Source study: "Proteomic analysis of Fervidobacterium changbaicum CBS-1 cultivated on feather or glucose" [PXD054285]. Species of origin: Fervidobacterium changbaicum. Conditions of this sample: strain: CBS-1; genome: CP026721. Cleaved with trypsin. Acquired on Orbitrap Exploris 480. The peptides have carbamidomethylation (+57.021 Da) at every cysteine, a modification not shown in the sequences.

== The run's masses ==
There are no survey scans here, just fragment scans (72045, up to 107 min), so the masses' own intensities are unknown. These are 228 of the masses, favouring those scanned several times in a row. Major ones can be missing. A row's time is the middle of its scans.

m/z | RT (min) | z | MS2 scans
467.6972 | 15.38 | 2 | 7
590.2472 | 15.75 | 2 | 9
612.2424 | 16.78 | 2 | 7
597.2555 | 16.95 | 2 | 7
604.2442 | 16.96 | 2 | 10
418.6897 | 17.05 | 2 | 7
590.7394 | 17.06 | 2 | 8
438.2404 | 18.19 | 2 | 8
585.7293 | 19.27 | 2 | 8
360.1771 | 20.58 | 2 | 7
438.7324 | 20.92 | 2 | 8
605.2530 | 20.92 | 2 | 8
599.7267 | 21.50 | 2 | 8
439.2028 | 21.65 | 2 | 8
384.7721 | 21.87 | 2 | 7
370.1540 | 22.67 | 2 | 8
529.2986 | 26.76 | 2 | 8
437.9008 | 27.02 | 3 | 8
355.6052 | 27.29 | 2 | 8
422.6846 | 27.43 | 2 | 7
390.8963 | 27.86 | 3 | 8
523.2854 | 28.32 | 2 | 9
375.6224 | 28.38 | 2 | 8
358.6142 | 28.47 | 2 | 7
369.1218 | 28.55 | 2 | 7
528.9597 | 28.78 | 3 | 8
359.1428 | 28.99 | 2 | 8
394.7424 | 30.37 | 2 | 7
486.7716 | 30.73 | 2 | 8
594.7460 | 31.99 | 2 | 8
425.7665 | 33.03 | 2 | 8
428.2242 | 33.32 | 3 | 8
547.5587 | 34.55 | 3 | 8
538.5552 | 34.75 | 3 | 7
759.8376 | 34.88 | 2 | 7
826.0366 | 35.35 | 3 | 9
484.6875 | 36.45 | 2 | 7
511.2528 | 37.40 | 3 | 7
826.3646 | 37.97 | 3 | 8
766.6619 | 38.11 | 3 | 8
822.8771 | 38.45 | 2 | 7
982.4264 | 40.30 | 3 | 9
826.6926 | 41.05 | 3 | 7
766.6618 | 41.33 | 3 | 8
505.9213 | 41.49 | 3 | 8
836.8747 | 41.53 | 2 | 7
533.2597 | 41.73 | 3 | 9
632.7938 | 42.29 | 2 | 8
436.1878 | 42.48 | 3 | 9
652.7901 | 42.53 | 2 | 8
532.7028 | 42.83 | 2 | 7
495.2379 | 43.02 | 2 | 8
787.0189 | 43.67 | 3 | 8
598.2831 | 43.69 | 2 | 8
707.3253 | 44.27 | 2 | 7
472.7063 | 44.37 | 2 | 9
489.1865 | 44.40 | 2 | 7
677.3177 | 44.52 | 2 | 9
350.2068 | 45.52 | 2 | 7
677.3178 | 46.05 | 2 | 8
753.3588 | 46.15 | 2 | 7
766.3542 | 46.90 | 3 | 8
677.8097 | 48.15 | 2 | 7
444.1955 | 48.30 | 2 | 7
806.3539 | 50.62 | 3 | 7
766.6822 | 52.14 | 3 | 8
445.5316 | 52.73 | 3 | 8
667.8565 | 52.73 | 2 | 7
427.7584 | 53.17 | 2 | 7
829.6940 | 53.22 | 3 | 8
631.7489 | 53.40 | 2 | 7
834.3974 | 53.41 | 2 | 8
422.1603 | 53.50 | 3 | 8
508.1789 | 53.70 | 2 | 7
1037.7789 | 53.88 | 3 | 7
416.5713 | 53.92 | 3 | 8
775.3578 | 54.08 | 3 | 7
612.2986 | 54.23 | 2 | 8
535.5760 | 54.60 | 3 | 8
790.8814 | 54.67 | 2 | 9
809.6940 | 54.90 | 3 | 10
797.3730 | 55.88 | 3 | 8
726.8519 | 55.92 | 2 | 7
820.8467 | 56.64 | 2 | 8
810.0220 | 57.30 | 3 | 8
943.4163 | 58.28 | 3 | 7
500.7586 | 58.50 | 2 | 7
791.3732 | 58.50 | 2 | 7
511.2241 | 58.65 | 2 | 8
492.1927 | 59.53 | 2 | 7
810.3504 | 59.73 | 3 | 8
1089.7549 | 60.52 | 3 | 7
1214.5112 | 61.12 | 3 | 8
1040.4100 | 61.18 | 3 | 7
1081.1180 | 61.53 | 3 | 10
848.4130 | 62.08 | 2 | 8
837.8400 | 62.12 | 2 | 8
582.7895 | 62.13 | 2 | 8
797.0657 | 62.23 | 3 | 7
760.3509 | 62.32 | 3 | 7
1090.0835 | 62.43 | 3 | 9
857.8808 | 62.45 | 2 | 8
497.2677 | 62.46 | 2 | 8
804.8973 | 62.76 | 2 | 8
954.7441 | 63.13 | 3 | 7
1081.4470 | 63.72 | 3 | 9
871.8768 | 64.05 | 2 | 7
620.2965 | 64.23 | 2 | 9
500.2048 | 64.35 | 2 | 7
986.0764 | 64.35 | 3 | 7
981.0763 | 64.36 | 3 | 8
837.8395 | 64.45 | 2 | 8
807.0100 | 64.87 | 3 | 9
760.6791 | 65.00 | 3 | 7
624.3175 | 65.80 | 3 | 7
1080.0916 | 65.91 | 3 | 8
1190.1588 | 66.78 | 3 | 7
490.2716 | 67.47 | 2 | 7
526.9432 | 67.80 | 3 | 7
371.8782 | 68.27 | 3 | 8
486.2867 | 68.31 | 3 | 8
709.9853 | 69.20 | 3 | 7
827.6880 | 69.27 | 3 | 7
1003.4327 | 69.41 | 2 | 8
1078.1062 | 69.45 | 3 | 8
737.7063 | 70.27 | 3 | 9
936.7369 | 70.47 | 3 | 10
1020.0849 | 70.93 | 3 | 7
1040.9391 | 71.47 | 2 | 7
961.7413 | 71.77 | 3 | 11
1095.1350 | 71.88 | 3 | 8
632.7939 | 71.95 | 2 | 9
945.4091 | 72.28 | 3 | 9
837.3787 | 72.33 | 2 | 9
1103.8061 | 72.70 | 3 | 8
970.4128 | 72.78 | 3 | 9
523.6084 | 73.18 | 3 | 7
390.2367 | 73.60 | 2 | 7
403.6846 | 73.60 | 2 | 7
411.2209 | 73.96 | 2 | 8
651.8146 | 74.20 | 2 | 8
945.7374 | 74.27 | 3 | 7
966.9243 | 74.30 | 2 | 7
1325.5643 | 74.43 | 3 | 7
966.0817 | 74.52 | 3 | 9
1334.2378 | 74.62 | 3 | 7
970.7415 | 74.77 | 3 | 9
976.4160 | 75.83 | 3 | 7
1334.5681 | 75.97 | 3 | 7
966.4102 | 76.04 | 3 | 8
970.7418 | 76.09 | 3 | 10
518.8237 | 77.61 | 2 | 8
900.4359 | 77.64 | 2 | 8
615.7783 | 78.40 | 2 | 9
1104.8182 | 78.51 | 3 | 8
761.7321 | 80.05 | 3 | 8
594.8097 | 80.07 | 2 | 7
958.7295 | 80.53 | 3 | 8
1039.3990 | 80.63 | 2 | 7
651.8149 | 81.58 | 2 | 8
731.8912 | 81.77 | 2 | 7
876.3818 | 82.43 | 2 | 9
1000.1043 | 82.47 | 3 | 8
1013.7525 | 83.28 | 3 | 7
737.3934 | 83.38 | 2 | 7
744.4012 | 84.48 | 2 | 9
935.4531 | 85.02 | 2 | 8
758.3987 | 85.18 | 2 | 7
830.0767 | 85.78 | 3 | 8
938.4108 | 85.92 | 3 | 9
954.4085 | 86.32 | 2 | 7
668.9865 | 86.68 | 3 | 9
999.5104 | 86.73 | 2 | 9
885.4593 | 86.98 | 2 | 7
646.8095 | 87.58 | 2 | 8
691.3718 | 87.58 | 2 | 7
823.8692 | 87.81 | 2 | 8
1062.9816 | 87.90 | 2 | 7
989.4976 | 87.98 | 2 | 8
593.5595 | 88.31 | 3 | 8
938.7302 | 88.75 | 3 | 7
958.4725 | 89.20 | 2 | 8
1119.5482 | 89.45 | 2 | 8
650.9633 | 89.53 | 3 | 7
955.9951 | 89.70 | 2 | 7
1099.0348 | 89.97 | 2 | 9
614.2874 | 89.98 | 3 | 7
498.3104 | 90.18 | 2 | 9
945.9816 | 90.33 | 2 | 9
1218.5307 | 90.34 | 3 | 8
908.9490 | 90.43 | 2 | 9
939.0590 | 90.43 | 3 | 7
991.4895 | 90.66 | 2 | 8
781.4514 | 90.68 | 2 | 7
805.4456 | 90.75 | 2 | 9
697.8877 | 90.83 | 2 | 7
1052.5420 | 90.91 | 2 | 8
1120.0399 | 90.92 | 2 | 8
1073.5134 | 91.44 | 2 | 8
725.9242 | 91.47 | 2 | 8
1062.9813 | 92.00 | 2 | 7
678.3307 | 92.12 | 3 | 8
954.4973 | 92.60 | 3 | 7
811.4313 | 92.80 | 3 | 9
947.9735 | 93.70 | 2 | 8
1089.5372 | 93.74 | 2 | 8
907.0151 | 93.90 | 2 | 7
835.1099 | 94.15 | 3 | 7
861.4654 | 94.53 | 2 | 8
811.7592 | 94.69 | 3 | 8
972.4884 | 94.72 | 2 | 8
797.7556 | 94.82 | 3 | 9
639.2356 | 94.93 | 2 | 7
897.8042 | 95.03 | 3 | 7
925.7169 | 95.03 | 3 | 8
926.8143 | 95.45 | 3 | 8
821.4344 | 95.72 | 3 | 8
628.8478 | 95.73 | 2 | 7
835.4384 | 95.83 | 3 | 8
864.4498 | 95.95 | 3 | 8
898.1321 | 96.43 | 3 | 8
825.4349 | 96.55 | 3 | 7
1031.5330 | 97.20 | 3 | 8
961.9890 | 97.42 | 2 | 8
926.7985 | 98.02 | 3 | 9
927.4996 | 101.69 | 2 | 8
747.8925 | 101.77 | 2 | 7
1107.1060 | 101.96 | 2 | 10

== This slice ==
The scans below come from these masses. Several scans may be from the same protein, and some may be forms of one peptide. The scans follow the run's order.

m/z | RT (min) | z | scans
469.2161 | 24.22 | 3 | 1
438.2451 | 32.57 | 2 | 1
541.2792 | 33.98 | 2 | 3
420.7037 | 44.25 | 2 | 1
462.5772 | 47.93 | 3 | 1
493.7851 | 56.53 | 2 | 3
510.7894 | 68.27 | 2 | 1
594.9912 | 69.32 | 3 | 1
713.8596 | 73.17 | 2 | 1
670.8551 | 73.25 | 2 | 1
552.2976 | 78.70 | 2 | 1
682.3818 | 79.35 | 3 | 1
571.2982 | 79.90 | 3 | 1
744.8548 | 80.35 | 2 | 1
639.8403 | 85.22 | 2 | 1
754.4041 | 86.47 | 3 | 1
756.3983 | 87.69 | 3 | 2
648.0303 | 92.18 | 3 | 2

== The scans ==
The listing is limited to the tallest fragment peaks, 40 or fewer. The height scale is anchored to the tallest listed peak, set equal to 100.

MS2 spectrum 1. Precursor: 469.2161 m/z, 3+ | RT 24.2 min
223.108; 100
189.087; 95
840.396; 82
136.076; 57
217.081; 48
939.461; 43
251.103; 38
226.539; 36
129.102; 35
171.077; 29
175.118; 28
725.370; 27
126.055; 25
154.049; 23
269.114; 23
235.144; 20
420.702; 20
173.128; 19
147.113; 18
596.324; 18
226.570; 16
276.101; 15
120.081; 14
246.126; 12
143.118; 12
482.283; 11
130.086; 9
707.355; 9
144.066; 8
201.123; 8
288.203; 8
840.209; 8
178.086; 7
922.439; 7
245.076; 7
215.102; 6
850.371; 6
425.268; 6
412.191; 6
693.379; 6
Assignment: SESYVDENGHLR (0.99)
Source protein: Alpha-1,4 glucan phosphorylase (CBS1_06535, A0ABX5QUZ0)
Fragment matches:
175.12  y1
288.20  y2
425.27  y3
482.28  y4
596.32  y5
725.37  y6
840.40  y7
420.70  y7++
939.46  y8
217.08  b2
707.36  y6-H2O
412.19  y7-NH3++
922.44  y8-NH3
189.09  a2
215.10  int(VD)
223.11  int(SY-CO)
245.08  int(DE)
251.10  int(SY)
136.08  Y immonium

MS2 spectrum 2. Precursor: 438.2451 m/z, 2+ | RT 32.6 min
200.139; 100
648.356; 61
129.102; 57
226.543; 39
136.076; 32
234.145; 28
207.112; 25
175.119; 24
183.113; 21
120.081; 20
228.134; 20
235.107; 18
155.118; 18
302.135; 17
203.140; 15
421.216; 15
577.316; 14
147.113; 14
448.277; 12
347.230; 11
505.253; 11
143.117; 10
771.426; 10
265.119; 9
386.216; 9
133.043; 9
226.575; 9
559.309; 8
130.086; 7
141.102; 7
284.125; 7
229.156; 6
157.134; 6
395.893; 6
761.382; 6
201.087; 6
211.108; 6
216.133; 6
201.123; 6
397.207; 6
Assignment: NLAETLSK (0.99)
Source protein: Alpha-1,4 glucan phosphorylase (CBS1_06535, A0ABX5QUZ0)
Fragment matches:
147.11  y1
234.15  y2
347.23  y3
448.28  y4
577.32  y5
648.36  y6
228.13  b2
129.10  y1-H2O
130.09  y1-NH3
216.13  y2-H2O
559.31  y5-H2O
211.11  b2-NH3
200.14  a2
183.11  int(LS-H2O)
201.09  int(AE)
201.12  int(LS)
284.13  int(AET-H2O)
302.14  int(AET)

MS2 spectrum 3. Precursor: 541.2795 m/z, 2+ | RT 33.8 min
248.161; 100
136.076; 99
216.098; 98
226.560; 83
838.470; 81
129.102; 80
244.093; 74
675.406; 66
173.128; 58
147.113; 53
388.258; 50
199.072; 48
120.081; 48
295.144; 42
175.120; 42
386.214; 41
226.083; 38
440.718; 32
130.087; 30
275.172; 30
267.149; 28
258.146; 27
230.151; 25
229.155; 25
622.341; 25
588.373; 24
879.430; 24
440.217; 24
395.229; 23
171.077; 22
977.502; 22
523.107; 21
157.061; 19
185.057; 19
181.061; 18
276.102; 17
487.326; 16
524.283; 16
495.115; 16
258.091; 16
Assignment: NEYSTVLQK (0.99)
Source protein: Alpha-1,4 glucan phosphorylase (CBS1_06535, A0ABX5QUZ0)
Fragment matches:
147.11  y1
275.17  y2
388.26  y3
487.33  y4
588.37  y5
675.41  y6
838.47  y7
244.09  b2
129.10  y1-H2O
130.09  y1-NH3
258.15  y2-NH3
226.08  b2-H2O
216.10  a2
136.08  Y immonium

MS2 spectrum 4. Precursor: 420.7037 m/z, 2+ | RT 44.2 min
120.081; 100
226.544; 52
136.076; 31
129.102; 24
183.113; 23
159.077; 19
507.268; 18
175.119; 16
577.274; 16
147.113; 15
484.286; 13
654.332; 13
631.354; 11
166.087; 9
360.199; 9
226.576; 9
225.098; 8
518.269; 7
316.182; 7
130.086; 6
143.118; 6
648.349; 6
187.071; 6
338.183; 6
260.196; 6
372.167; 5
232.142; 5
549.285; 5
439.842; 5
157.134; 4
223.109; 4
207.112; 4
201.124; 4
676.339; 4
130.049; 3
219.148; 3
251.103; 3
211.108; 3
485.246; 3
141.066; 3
Assignment: DAFFQGR (0.98)
Source protein: Alpha-1,4 glucan phosphorylase (CBS1_06535, A0ABX5QUZ0)
Fragment matches:
175.12  y1
232.14  y2
360.20  y3
507.27  y4
654.33  y5
187.07  b2
159.08  a2
120.08  F immonium

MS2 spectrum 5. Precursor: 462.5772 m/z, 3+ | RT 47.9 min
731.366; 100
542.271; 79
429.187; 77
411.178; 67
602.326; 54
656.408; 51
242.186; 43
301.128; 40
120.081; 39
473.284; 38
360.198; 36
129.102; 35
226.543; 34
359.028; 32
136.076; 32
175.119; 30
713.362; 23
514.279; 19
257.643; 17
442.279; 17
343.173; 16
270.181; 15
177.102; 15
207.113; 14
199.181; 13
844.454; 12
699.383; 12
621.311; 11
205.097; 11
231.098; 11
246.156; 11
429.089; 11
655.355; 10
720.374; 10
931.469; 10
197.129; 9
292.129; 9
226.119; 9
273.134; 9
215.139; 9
Assignment: HYQIIEEINAR (0.99)
Source protein: Alpha-1,4 glucan phosphorylase (CBS1_06535, A0ABX5QUZ0)
Fragment matches:
175.12  y1
246.16  y2
360.20  y3
473.28  y4
602.33  y5
731.37  y6
844.45  y7
301.13  b2
429.19  b3
542.27  b4
655.36  b5
343.17  y3-NH3
713.36  y6-H2O
411.18  b3-H2O
273.13  a2
514.28  a4
292.13  int(YQ)
136.08  Y immonium

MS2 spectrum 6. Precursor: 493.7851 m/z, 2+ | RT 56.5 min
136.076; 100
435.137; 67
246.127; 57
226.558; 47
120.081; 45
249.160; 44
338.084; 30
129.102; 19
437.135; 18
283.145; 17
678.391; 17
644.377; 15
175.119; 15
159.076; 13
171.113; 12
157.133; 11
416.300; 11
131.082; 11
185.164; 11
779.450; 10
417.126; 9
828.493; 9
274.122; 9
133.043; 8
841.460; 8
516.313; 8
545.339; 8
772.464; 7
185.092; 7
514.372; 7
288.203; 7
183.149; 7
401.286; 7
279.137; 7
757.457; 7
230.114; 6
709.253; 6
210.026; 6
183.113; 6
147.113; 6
Assignment: SAALQDIIR (0.60); SAAIQDIIR (0.30)
The I/L forms fit the peaks equally well.
Source protein: Alpha-1,4 glucan phosphorylase (CBS1_06535, A0ABX5QUZ0)
Fragment matches under the best match:
175.12  y1
288.20  y2
401.29  y3
516.31  y4
644.38  y5
757.46  y6
828.49  y7
159.08  b2
230.11  b3
131.08  a2

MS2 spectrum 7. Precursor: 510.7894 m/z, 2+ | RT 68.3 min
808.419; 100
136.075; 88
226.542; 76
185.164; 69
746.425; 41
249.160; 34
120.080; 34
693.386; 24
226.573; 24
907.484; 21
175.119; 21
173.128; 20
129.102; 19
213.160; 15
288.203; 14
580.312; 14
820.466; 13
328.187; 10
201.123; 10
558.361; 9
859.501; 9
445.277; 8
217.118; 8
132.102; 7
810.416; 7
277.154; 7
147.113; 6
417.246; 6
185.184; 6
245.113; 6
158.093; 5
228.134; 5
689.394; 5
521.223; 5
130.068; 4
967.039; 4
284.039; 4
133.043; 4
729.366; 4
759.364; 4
Assignment: IVDLYELR (0.99)
Source protein: Alpha-1,4 glucan phosphorylase (CBS1_06535, A0ABX5QUZ0)
Fragment matches:
175.12  y1
288.20  y2
417.25  y3
580.31  y4
693.39  y5
808.42  y6
907.48  y7
213.16  b2
328.19  b3
158.09  y1-NH3
185.16  a2
249.16  int(LY-CO)
277.15  int(LY)
521.22  int(DLYE)
136.08  Y immonium

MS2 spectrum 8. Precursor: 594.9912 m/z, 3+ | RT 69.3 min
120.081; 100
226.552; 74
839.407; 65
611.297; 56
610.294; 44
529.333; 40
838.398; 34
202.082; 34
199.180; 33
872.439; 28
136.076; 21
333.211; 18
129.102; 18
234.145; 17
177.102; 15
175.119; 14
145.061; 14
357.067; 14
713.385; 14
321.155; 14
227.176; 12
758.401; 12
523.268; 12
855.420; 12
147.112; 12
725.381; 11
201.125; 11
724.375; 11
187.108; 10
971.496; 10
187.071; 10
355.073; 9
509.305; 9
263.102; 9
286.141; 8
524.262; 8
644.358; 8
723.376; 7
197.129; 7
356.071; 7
Assignment: LINSVADVVNNDPVVSK (0.99)
Source protein: Alpha-1,4 glucan phosphorylase (CBS1_06535, A0ABX5QUZ0)
Fragment matches:
147.11  y1
234.15  y2
333.21  y3
529.33  y5
644.36  y6
758.40  y7
872.44  y8
227.18  b2
713.39  b7
129.10  y1-H2O
855.42  y8-NH3
509.31  b5-H2O
199.18  a2
286.14  int(VAD)

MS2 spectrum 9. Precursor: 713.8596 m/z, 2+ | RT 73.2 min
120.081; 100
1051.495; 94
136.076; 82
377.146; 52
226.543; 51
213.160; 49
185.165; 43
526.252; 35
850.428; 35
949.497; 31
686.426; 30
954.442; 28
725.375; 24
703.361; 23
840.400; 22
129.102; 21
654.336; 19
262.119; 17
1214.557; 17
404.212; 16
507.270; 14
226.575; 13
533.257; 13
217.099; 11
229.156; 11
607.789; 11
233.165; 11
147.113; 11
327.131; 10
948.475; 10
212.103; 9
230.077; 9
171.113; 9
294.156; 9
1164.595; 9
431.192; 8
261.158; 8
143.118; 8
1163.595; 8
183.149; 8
Assignment: VLYPNDAFFQGR (0.99)
Source protein: Alpha-1,4 glucan phosphorylase (CBS1_06535, A0ABX5QUZ0)
Fragment matches:
507.27  y4
654.34  y5
725.38  y6
840.40  y7
954.44  y8
1051.50  y9
526.25  y9++
1214.56  y10
607.79  y10++
213.16  b2
185.17  a2
212.10  int(PN)
230.08  int(ND)
327.13  int(PND)
120.08  F immonium
136.08  Y immonium

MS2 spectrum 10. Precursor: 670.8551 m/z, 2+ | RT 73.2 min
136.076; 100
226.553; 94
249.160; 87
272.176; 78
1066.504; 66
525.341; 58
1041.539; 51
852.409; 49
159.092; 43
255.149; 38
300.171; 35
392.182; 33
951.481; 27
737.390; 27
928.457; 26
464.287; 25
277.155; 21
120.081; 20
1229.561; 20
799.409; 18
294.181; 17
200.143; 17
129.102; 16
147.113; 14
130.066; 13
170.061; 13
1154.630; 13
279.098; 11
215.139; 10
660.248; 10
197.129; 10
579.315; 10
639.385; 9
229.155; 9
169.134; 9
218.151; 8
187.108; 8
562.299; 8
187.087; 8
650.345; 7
Assignment: WLLECNPPLAK (0.99)
Source protein: Alpha-1,4 glucan phosphorylase (CBS1_06535, A0ABX5QUZ0)
Fragment matches:
147.11  y1
218.15  y2
525.34  y5
639.39  y6
799.41  y7
928.46  y8
1041.54  y9
1154.63  y10
300.17  b2
129.10  y1-H2O
272.18  a2
159.09  W immonium
Likely also present: LYDVDSADGIFK, charge 2, m/z 671.83; its peaks: b2 277.16, y2 294.18, b3 392.18, y4 464.29, y5 579.32, y7 737.39, y8 852.41, y9 951.48, y10 1066.50

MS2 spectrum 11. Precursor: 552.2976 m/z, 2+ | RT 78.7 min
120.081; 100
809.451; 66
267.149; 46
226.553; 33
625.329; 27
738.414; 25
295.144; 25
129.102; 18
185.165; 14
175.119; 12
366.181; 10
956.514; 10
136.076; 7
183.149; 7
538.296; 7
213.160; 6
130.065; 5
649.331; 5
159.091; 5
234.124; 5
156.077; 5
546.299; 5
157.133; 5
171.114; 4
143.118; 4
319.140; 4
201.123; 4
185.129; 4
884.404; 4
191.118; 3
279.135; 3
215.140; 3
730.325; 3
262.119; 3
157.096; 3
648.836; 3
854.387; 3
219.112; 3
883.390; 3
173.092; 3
Assignment: FFALSYSIR (0.99)
Source protein: Alpha-1,4 glucan phosphorylase (CBS1_06535, A0ABX5QUZ0)
Fragment matches:
175.12  y1
538.30  y4
625.33  y5
738.41  y6
809.45  y7
956.51  y8
295.14  b2
366.18  b3
267.15  a2
157.13  int(AL-CO)
185.13  int(AL)
191.12  int(FA-CO)
201.12  int(LS)
219.11  int(FA)
120.08  F immonium
136.08  Y immonium

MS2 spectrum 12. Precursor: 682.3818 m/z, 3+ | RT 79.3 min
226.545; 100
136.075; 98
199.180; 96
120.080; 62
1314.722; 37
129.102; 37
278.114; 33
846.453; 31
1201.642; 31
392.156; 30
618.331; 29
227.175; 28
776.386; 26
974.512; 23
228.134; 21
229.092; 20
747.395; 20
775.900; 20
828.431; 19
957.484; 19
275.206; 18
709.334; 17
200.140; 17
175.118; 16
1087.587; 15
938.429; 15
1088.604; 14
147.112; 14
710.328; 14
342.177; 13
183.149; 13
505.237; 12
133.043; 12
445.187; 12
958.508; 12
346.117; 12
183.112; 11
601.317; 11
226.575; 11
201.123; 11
Assignment: LLYNNILNLQVEDEVKK (0.99)
Source protein: Alpha-1,4 glucan phosphorylase (CBS1_06535, A0ABX5QUZ0)
Fragment matches:
147.11  y1
275.21  y2
747.40  y6
846.45  y7
974.51  y8
1087.59  y9
1201.64  y10
601.32  y10++
1314.72  y11
227.18  b2
618.33  b5
129.10  y1-H2O
828.43  y7-H2O
957.48  y8-NH3
199.18  a2
200.14  int(NI-CO)
228.13  int(NI)
229.09  int(NN)
278.11  int(YN)
342.18  int(NNI)
392.16  int(YNN)
505.24  int(LYNN)
136.08  Y immonium

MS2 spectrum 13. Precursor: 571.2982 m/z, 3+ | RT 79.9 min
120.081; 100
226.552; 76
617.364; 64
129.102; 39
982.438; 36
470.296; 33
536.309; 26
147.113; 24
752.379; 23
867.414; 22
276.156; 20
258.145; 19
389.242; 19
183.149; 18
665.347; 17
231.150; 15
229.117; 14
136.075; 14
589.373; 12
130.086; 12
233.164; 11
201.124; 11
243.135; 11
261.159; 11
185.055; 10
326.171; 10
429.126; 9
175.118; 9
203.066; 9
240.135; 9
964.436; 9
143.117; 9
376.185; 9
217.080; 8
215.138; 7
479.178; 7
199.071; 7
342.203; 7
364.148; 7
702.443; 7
Assignment: KLEVFLDDSEFLEK (0.99)
Source protein: Alpha-1,4 glucan phosphorylase (CBS1_06535, A0ABX5QUZ0)
Fragment matches:
147.11  y1
276.16  y2
389.24  y3
536.31  y4
665.35  y5
752.38  y6
867.41  y7
982.44  y8
470.30  b4
617.36  b5
129.10  y1-H2O
130.09  y1-NH3
258.15  y2-H2O
964.44  y8-H2O
589.37  a5
185.06  int(DS-H2O)
199.07  int(SE-H2O)
201.12  int(EV-CO)
203.07  int(DS)
215.14  int(LE-CO)
217.08  int(SE)
229.12  int(EV)
233.16  int(FL-CO)
243.14  int(LE)
261.16  int(FL)
342.20  int(LEV)
364.15  int(SEF)
376.19  int(EVF)
479.18  int(DSEF)
120.08  F immonium

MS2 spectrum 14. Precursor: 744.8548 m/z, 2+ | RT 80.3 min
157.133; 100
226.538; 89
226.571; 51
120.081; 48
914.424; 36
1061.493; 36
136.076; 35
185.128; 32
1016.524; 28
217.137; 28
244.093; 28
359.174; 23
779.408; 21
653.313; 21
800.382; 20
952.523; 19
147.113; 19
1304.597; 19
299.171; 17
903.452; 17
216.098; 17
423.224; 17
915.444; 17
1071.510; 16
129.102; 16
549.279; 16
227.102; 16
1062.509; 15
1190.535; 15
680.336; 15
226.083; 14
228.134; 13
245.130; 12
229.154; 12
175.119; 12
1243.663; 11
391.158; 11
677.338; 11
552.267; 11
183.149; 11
Assignment: AINEFNFTEFEK (0.99)
Source protein: Alpha-1,4 glucan phosphorylase (CBS1_06535, A0ABX5QUZ0)
Fragment matches:
147.11  y1
423.22  y3
552.27  y4
653.31  y5
800.38  y6
914.42  y7
1061.49  y8
1190.54  y9
185.13  b2
299.17  b3
129.10  y1-H2O
157.13  a2
216.10  int(NE-CO)
226.08  int(NE-H2O)
228.13  int(IN)
244.09  int(NE)
391.16  int(NEF)
120.08  F immonium
Likely also present: ADIGSHVVYEFPELQGIM(+15.99)GR, charge 3, m/z 745.37; its peaks: y1 175.12, y5 549.28, y6 677.34, b7 680.34, b8 779.41, y9 1016.52, b10 1071.51

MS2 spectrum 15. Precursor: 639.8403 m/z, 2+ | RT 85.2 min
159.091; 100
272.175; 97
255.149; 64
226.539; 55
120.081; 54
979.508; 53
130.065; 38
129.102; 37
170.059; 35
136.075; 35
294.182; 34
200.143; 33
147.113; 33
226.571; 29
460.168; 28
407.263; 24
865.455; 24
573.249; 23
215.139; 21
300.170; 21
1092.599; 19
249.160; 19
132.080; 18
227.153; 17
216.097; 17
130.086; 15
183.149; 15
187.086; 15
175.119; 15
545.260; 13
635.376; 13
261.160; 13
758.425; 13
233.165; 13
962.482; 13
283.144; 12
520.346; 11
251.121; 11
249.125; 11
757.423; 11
Assignment: WLNTEDIIFK (0.99)
Source protein: Alpha-1,4 glucan phosphorylase (CBS1_06535, A0ABX5QUZ0)
Fragment matches:
147.11  y1
294.18  y2
407.26  y3
520.35  y4
635.38  y5
865.46  y7
979.51  y8
1092.60  y9
300.17  b2
129.10  y1-H2O
130.09  y1-NH3
962.48  y8-NH3
272.18  a2
216.10  int(NT)
233.17  int(IF-CO)
261.16  int(IF)
460.17  int(NTED)
120.08  F immonium
159.09  W immonium

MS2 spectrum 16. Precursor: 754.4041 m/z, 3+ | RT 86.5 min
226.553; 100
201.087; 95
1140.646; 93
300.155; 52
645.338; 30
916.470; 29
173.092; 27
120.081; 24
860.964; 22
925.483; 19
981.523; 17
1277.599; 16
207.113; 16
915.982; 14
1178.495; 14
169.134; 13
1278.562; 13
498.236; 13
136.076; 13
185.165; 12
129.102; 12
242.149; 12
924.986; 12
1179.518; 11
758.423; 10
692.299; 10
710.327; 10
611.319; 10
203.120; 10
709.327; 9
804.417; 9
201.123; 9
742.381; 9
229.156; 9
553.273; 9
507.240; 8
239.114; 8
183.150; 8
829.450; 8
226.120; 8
Assignment: AEVIQLNDTHPTLAIPELMR (0.90)
Source protein: Alpha-1,4 glucan phosphorylase (CBS1_06535, A0ABX5QUZ0)
Fragment matches:
645.34  y5
758.42  y6
829.45  y7
1140.65  y10
804.42  y14++
860.96  y15++
924.99  y16++
981.52  y17++
201.09  b2
300.16  b3
915.98  y16-H2O++
916.47  y16-NH3++
173.09  a2
239.11  int(TH)
242.15  int(IQ)
925.48  y16++ isotope

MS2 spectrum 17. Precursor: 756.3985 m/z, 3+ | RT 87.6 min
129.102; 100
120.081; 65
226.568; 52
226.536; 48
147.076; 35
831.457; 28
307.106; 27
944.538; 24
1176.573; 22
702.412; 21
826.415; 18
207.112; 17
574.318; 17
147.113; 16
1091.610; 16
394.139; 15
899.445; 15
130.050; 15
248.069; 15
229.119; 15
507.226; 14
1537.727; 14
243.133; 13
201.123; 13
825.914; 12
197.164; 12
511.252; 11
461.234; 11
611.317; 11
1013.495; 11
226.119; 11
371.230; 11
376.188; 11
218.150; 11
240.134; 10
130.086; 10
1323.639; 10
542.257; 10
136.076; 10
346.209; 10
Relative to scan 13, the neutral mass is about 555.30 Da heavier. Recurring here: that scan's y1. Shifted by that mass: that scan's y2 to 831.46 (y7 here), y3 to 944.54 (y8 here), y4 to 1091.61 (y9 here), y8 to 1537.73 (y13 here).
Assignment: KLEVFLDDSEFLEKLDQAK (0.99)
Source protein: Alpha-1,4 glucan phosphorylase (CBS1_06535, A0ABX5QUZ0)
Fragment matches:
147.11  y1
218.15  y2
346.21  y3
461.23  y4
574.32  y5
702.41  y6
831.46  y7
944.54  y8
1091.61  y9
1537.73  y13
825.91  y14++
899.45  y15++
1013.50  y17++
371.23  b3
1176.57  b10
1323.64  b11
129.10  y1-H2O
130.09  y1-NH3
201.12  y2-NH3
229.12  int(EV)
243.13  int(LE)
376.19  int(EVF)
120.08  F immonium
826.42  y14++ isotope

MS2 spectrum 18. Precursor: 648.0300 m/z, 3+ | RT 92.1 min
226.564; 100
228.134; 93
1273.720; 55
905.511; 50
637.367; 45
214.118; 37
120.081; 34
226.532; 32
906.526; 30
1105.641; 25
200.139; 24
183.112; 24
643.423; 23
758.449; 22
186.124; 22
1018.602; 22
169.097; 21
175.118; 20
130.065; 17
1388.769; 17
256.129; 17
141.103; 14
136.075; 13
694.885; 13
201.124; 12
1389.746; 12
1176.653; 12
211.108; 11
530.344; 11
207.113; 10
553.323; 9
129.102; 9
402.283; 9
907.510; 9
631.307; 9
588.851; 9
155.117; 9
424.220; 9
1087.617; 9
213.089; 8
Assignment: INVNLDPASIFDIQVKR (0.99)
Source protein: Alpha-1,4 glucan phosphorylase (CBS1_06535, A0ABX5QUZ0)
Fragment matches:
175.12  y1
402.28  y3
530.34  y4
643.42  y5
758.45  y6
905.51  y7
1018.60  y8
1105.64  y9
553.32  y9++
1176.65  y10
588.85  y10++
1273.72  y11
637.37  y11++
1388.77  y12
694.89  y12++
228.13  b2
1087.62  y9-H2O
211.11  b2-NH3
424.22  b4-NH3
200.14  a2
141.10  int(PA-CO)
169.10  int(PA)
183.11  int(SI-H2O)
186.12  int(NV-CO)
201.12  int(SI)
213.09  int(DP)
214.12  int(NV)
256.13  int(PAS)
631.31  int(PASIFD)
120.08  F immonium

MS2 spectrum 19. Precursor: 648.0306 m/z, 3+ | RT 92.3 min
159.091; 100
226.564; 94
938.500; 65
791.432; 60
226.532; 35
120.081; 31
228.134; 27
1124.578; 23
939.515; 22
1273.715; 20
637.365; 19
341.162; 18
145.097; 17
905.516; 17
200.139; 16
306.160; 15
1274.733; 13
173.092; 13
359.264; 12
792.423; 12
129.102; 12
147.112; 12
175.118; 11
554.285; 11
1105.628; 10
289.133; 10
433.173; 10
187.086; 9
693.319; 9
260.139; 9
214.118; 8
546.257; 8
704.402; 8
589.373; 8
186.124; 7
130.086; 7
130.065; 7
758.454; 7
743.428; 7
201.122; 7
The same precursor as scan 18 and at about the same time. Recurring here: that scan's b2, y1, y6, y7, y9, y11 and y11++.
Assignment: INVNLDPASIFDIQVKR (0.90)
Source protein: Alpha-1,4 glucan phosphorylase (CBS1_06535, A0ABX5QUZ0)
Fragment matches:
175.12  y1
758.45  y6
905.52  y7
1105.63  y9
1273.72  y11
637.37  y11++
228.13  b2
200.14  a2
120.08  F immonium

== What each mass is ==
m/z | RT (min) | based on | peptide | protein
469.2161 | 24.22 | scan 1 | SESYVDENGHLR | Alpha-1,4 glucan phosphorylase (A0ABX5QUZ0)
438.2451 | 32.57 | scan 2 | NLAETLSK | Alpha-1,4 glucan phosphorylase (A0ABX5QUZ0)
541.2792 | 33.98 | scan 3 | NEYSTVLQK | Alpha-1,4 glucan phosphorylase (A0ABX5QUZ0)
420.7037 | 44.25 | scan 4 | DAFFQGR | Alpha-1,4 glucan phosphorylase (A0ABX5QUZ0)
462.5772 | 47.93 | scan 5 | HYQIIEEINAR | Alpha-1,4 glucan phosphorylase (A0ABX5QUZ0)
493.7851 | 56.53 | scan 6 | SAALQDIIR (I or L uncertain) | Alpha-1,4 glucan phosphorylase (A0ABX5QUZ0)
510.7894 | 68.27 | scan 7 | IVDLYELR | Alpha-1,4 glucan phosphorylase (A0ABX5QUZ0)
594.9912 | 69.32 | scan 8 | LINSVADVVNNDPVVSK | Alpha-1,4 glucan phosphorylase (A0ABX5QUZ0)
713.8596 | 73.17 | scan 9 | VLYPNDAFFQGR | Alpha-1,4 glucan phosphorylase (A0ABX5QUZ0)
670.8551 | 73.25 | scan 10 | WLLECNPPLAK | Alpha-1,4 glucan phosphorylase (A0ABX5QUZ0)
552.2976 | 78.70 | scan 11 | FFALSYSIR | Alpha-1,4 glucan phosphorylase (A0ABX5QUZ0)
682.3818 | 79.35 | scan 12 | LLYNNILNLQVEDEVKK | Alpha-1,4 glucan phosphorylase (A0ABX5QUZ0)
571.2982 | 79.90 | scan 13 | KLEVFLDDSEFLEK | Alpha-1,4 glucan phosphorylase (A0ABX5QUZ0)
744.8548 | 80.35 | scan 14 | AINEFNFTEFEK | Alpha-1,4 glucan phosphorylase (A0ABX5QUZ0)
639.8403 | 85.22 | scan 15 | WLNTEDIIFK | Alpha-1,4 glucan phosphorylase (A0ABX5QUZ0)
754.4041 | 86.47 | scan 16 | AEVIQLNDTHPTLAIPELMR | Alpha-1,4 glucan phosphorylase (A0ABX5QUZ0)
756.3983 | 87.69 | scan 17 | KLEVFLDDSEFLEKLDQAK | Alpha-1,4 glucan phosphorylase (A0ABX5QUZ0)
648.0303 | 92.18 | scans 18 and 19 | INVNLDPASIFDIQVKR | Alpha-1,4 glucan phosphorylase (A0ABX5QUZ0)

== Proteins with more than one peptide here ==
- Scans 1, 2, 3, 4, 5, 6, 7, 8, 9, 10, 11, 12, 13, 14, 15, 16, 17, 18 and 19: 18 peptides of Alpha-1,4 glucan phosphorylase (CBS1_06535, A0ABX5QUZ0). These scans cover residues 27-44, 51-60, 79-95, 191-202, 238-249, 260-279, 291-299, 315-334, 382-392, 474-484, 495-521, 536-552 and 604-620 of its 819 residues.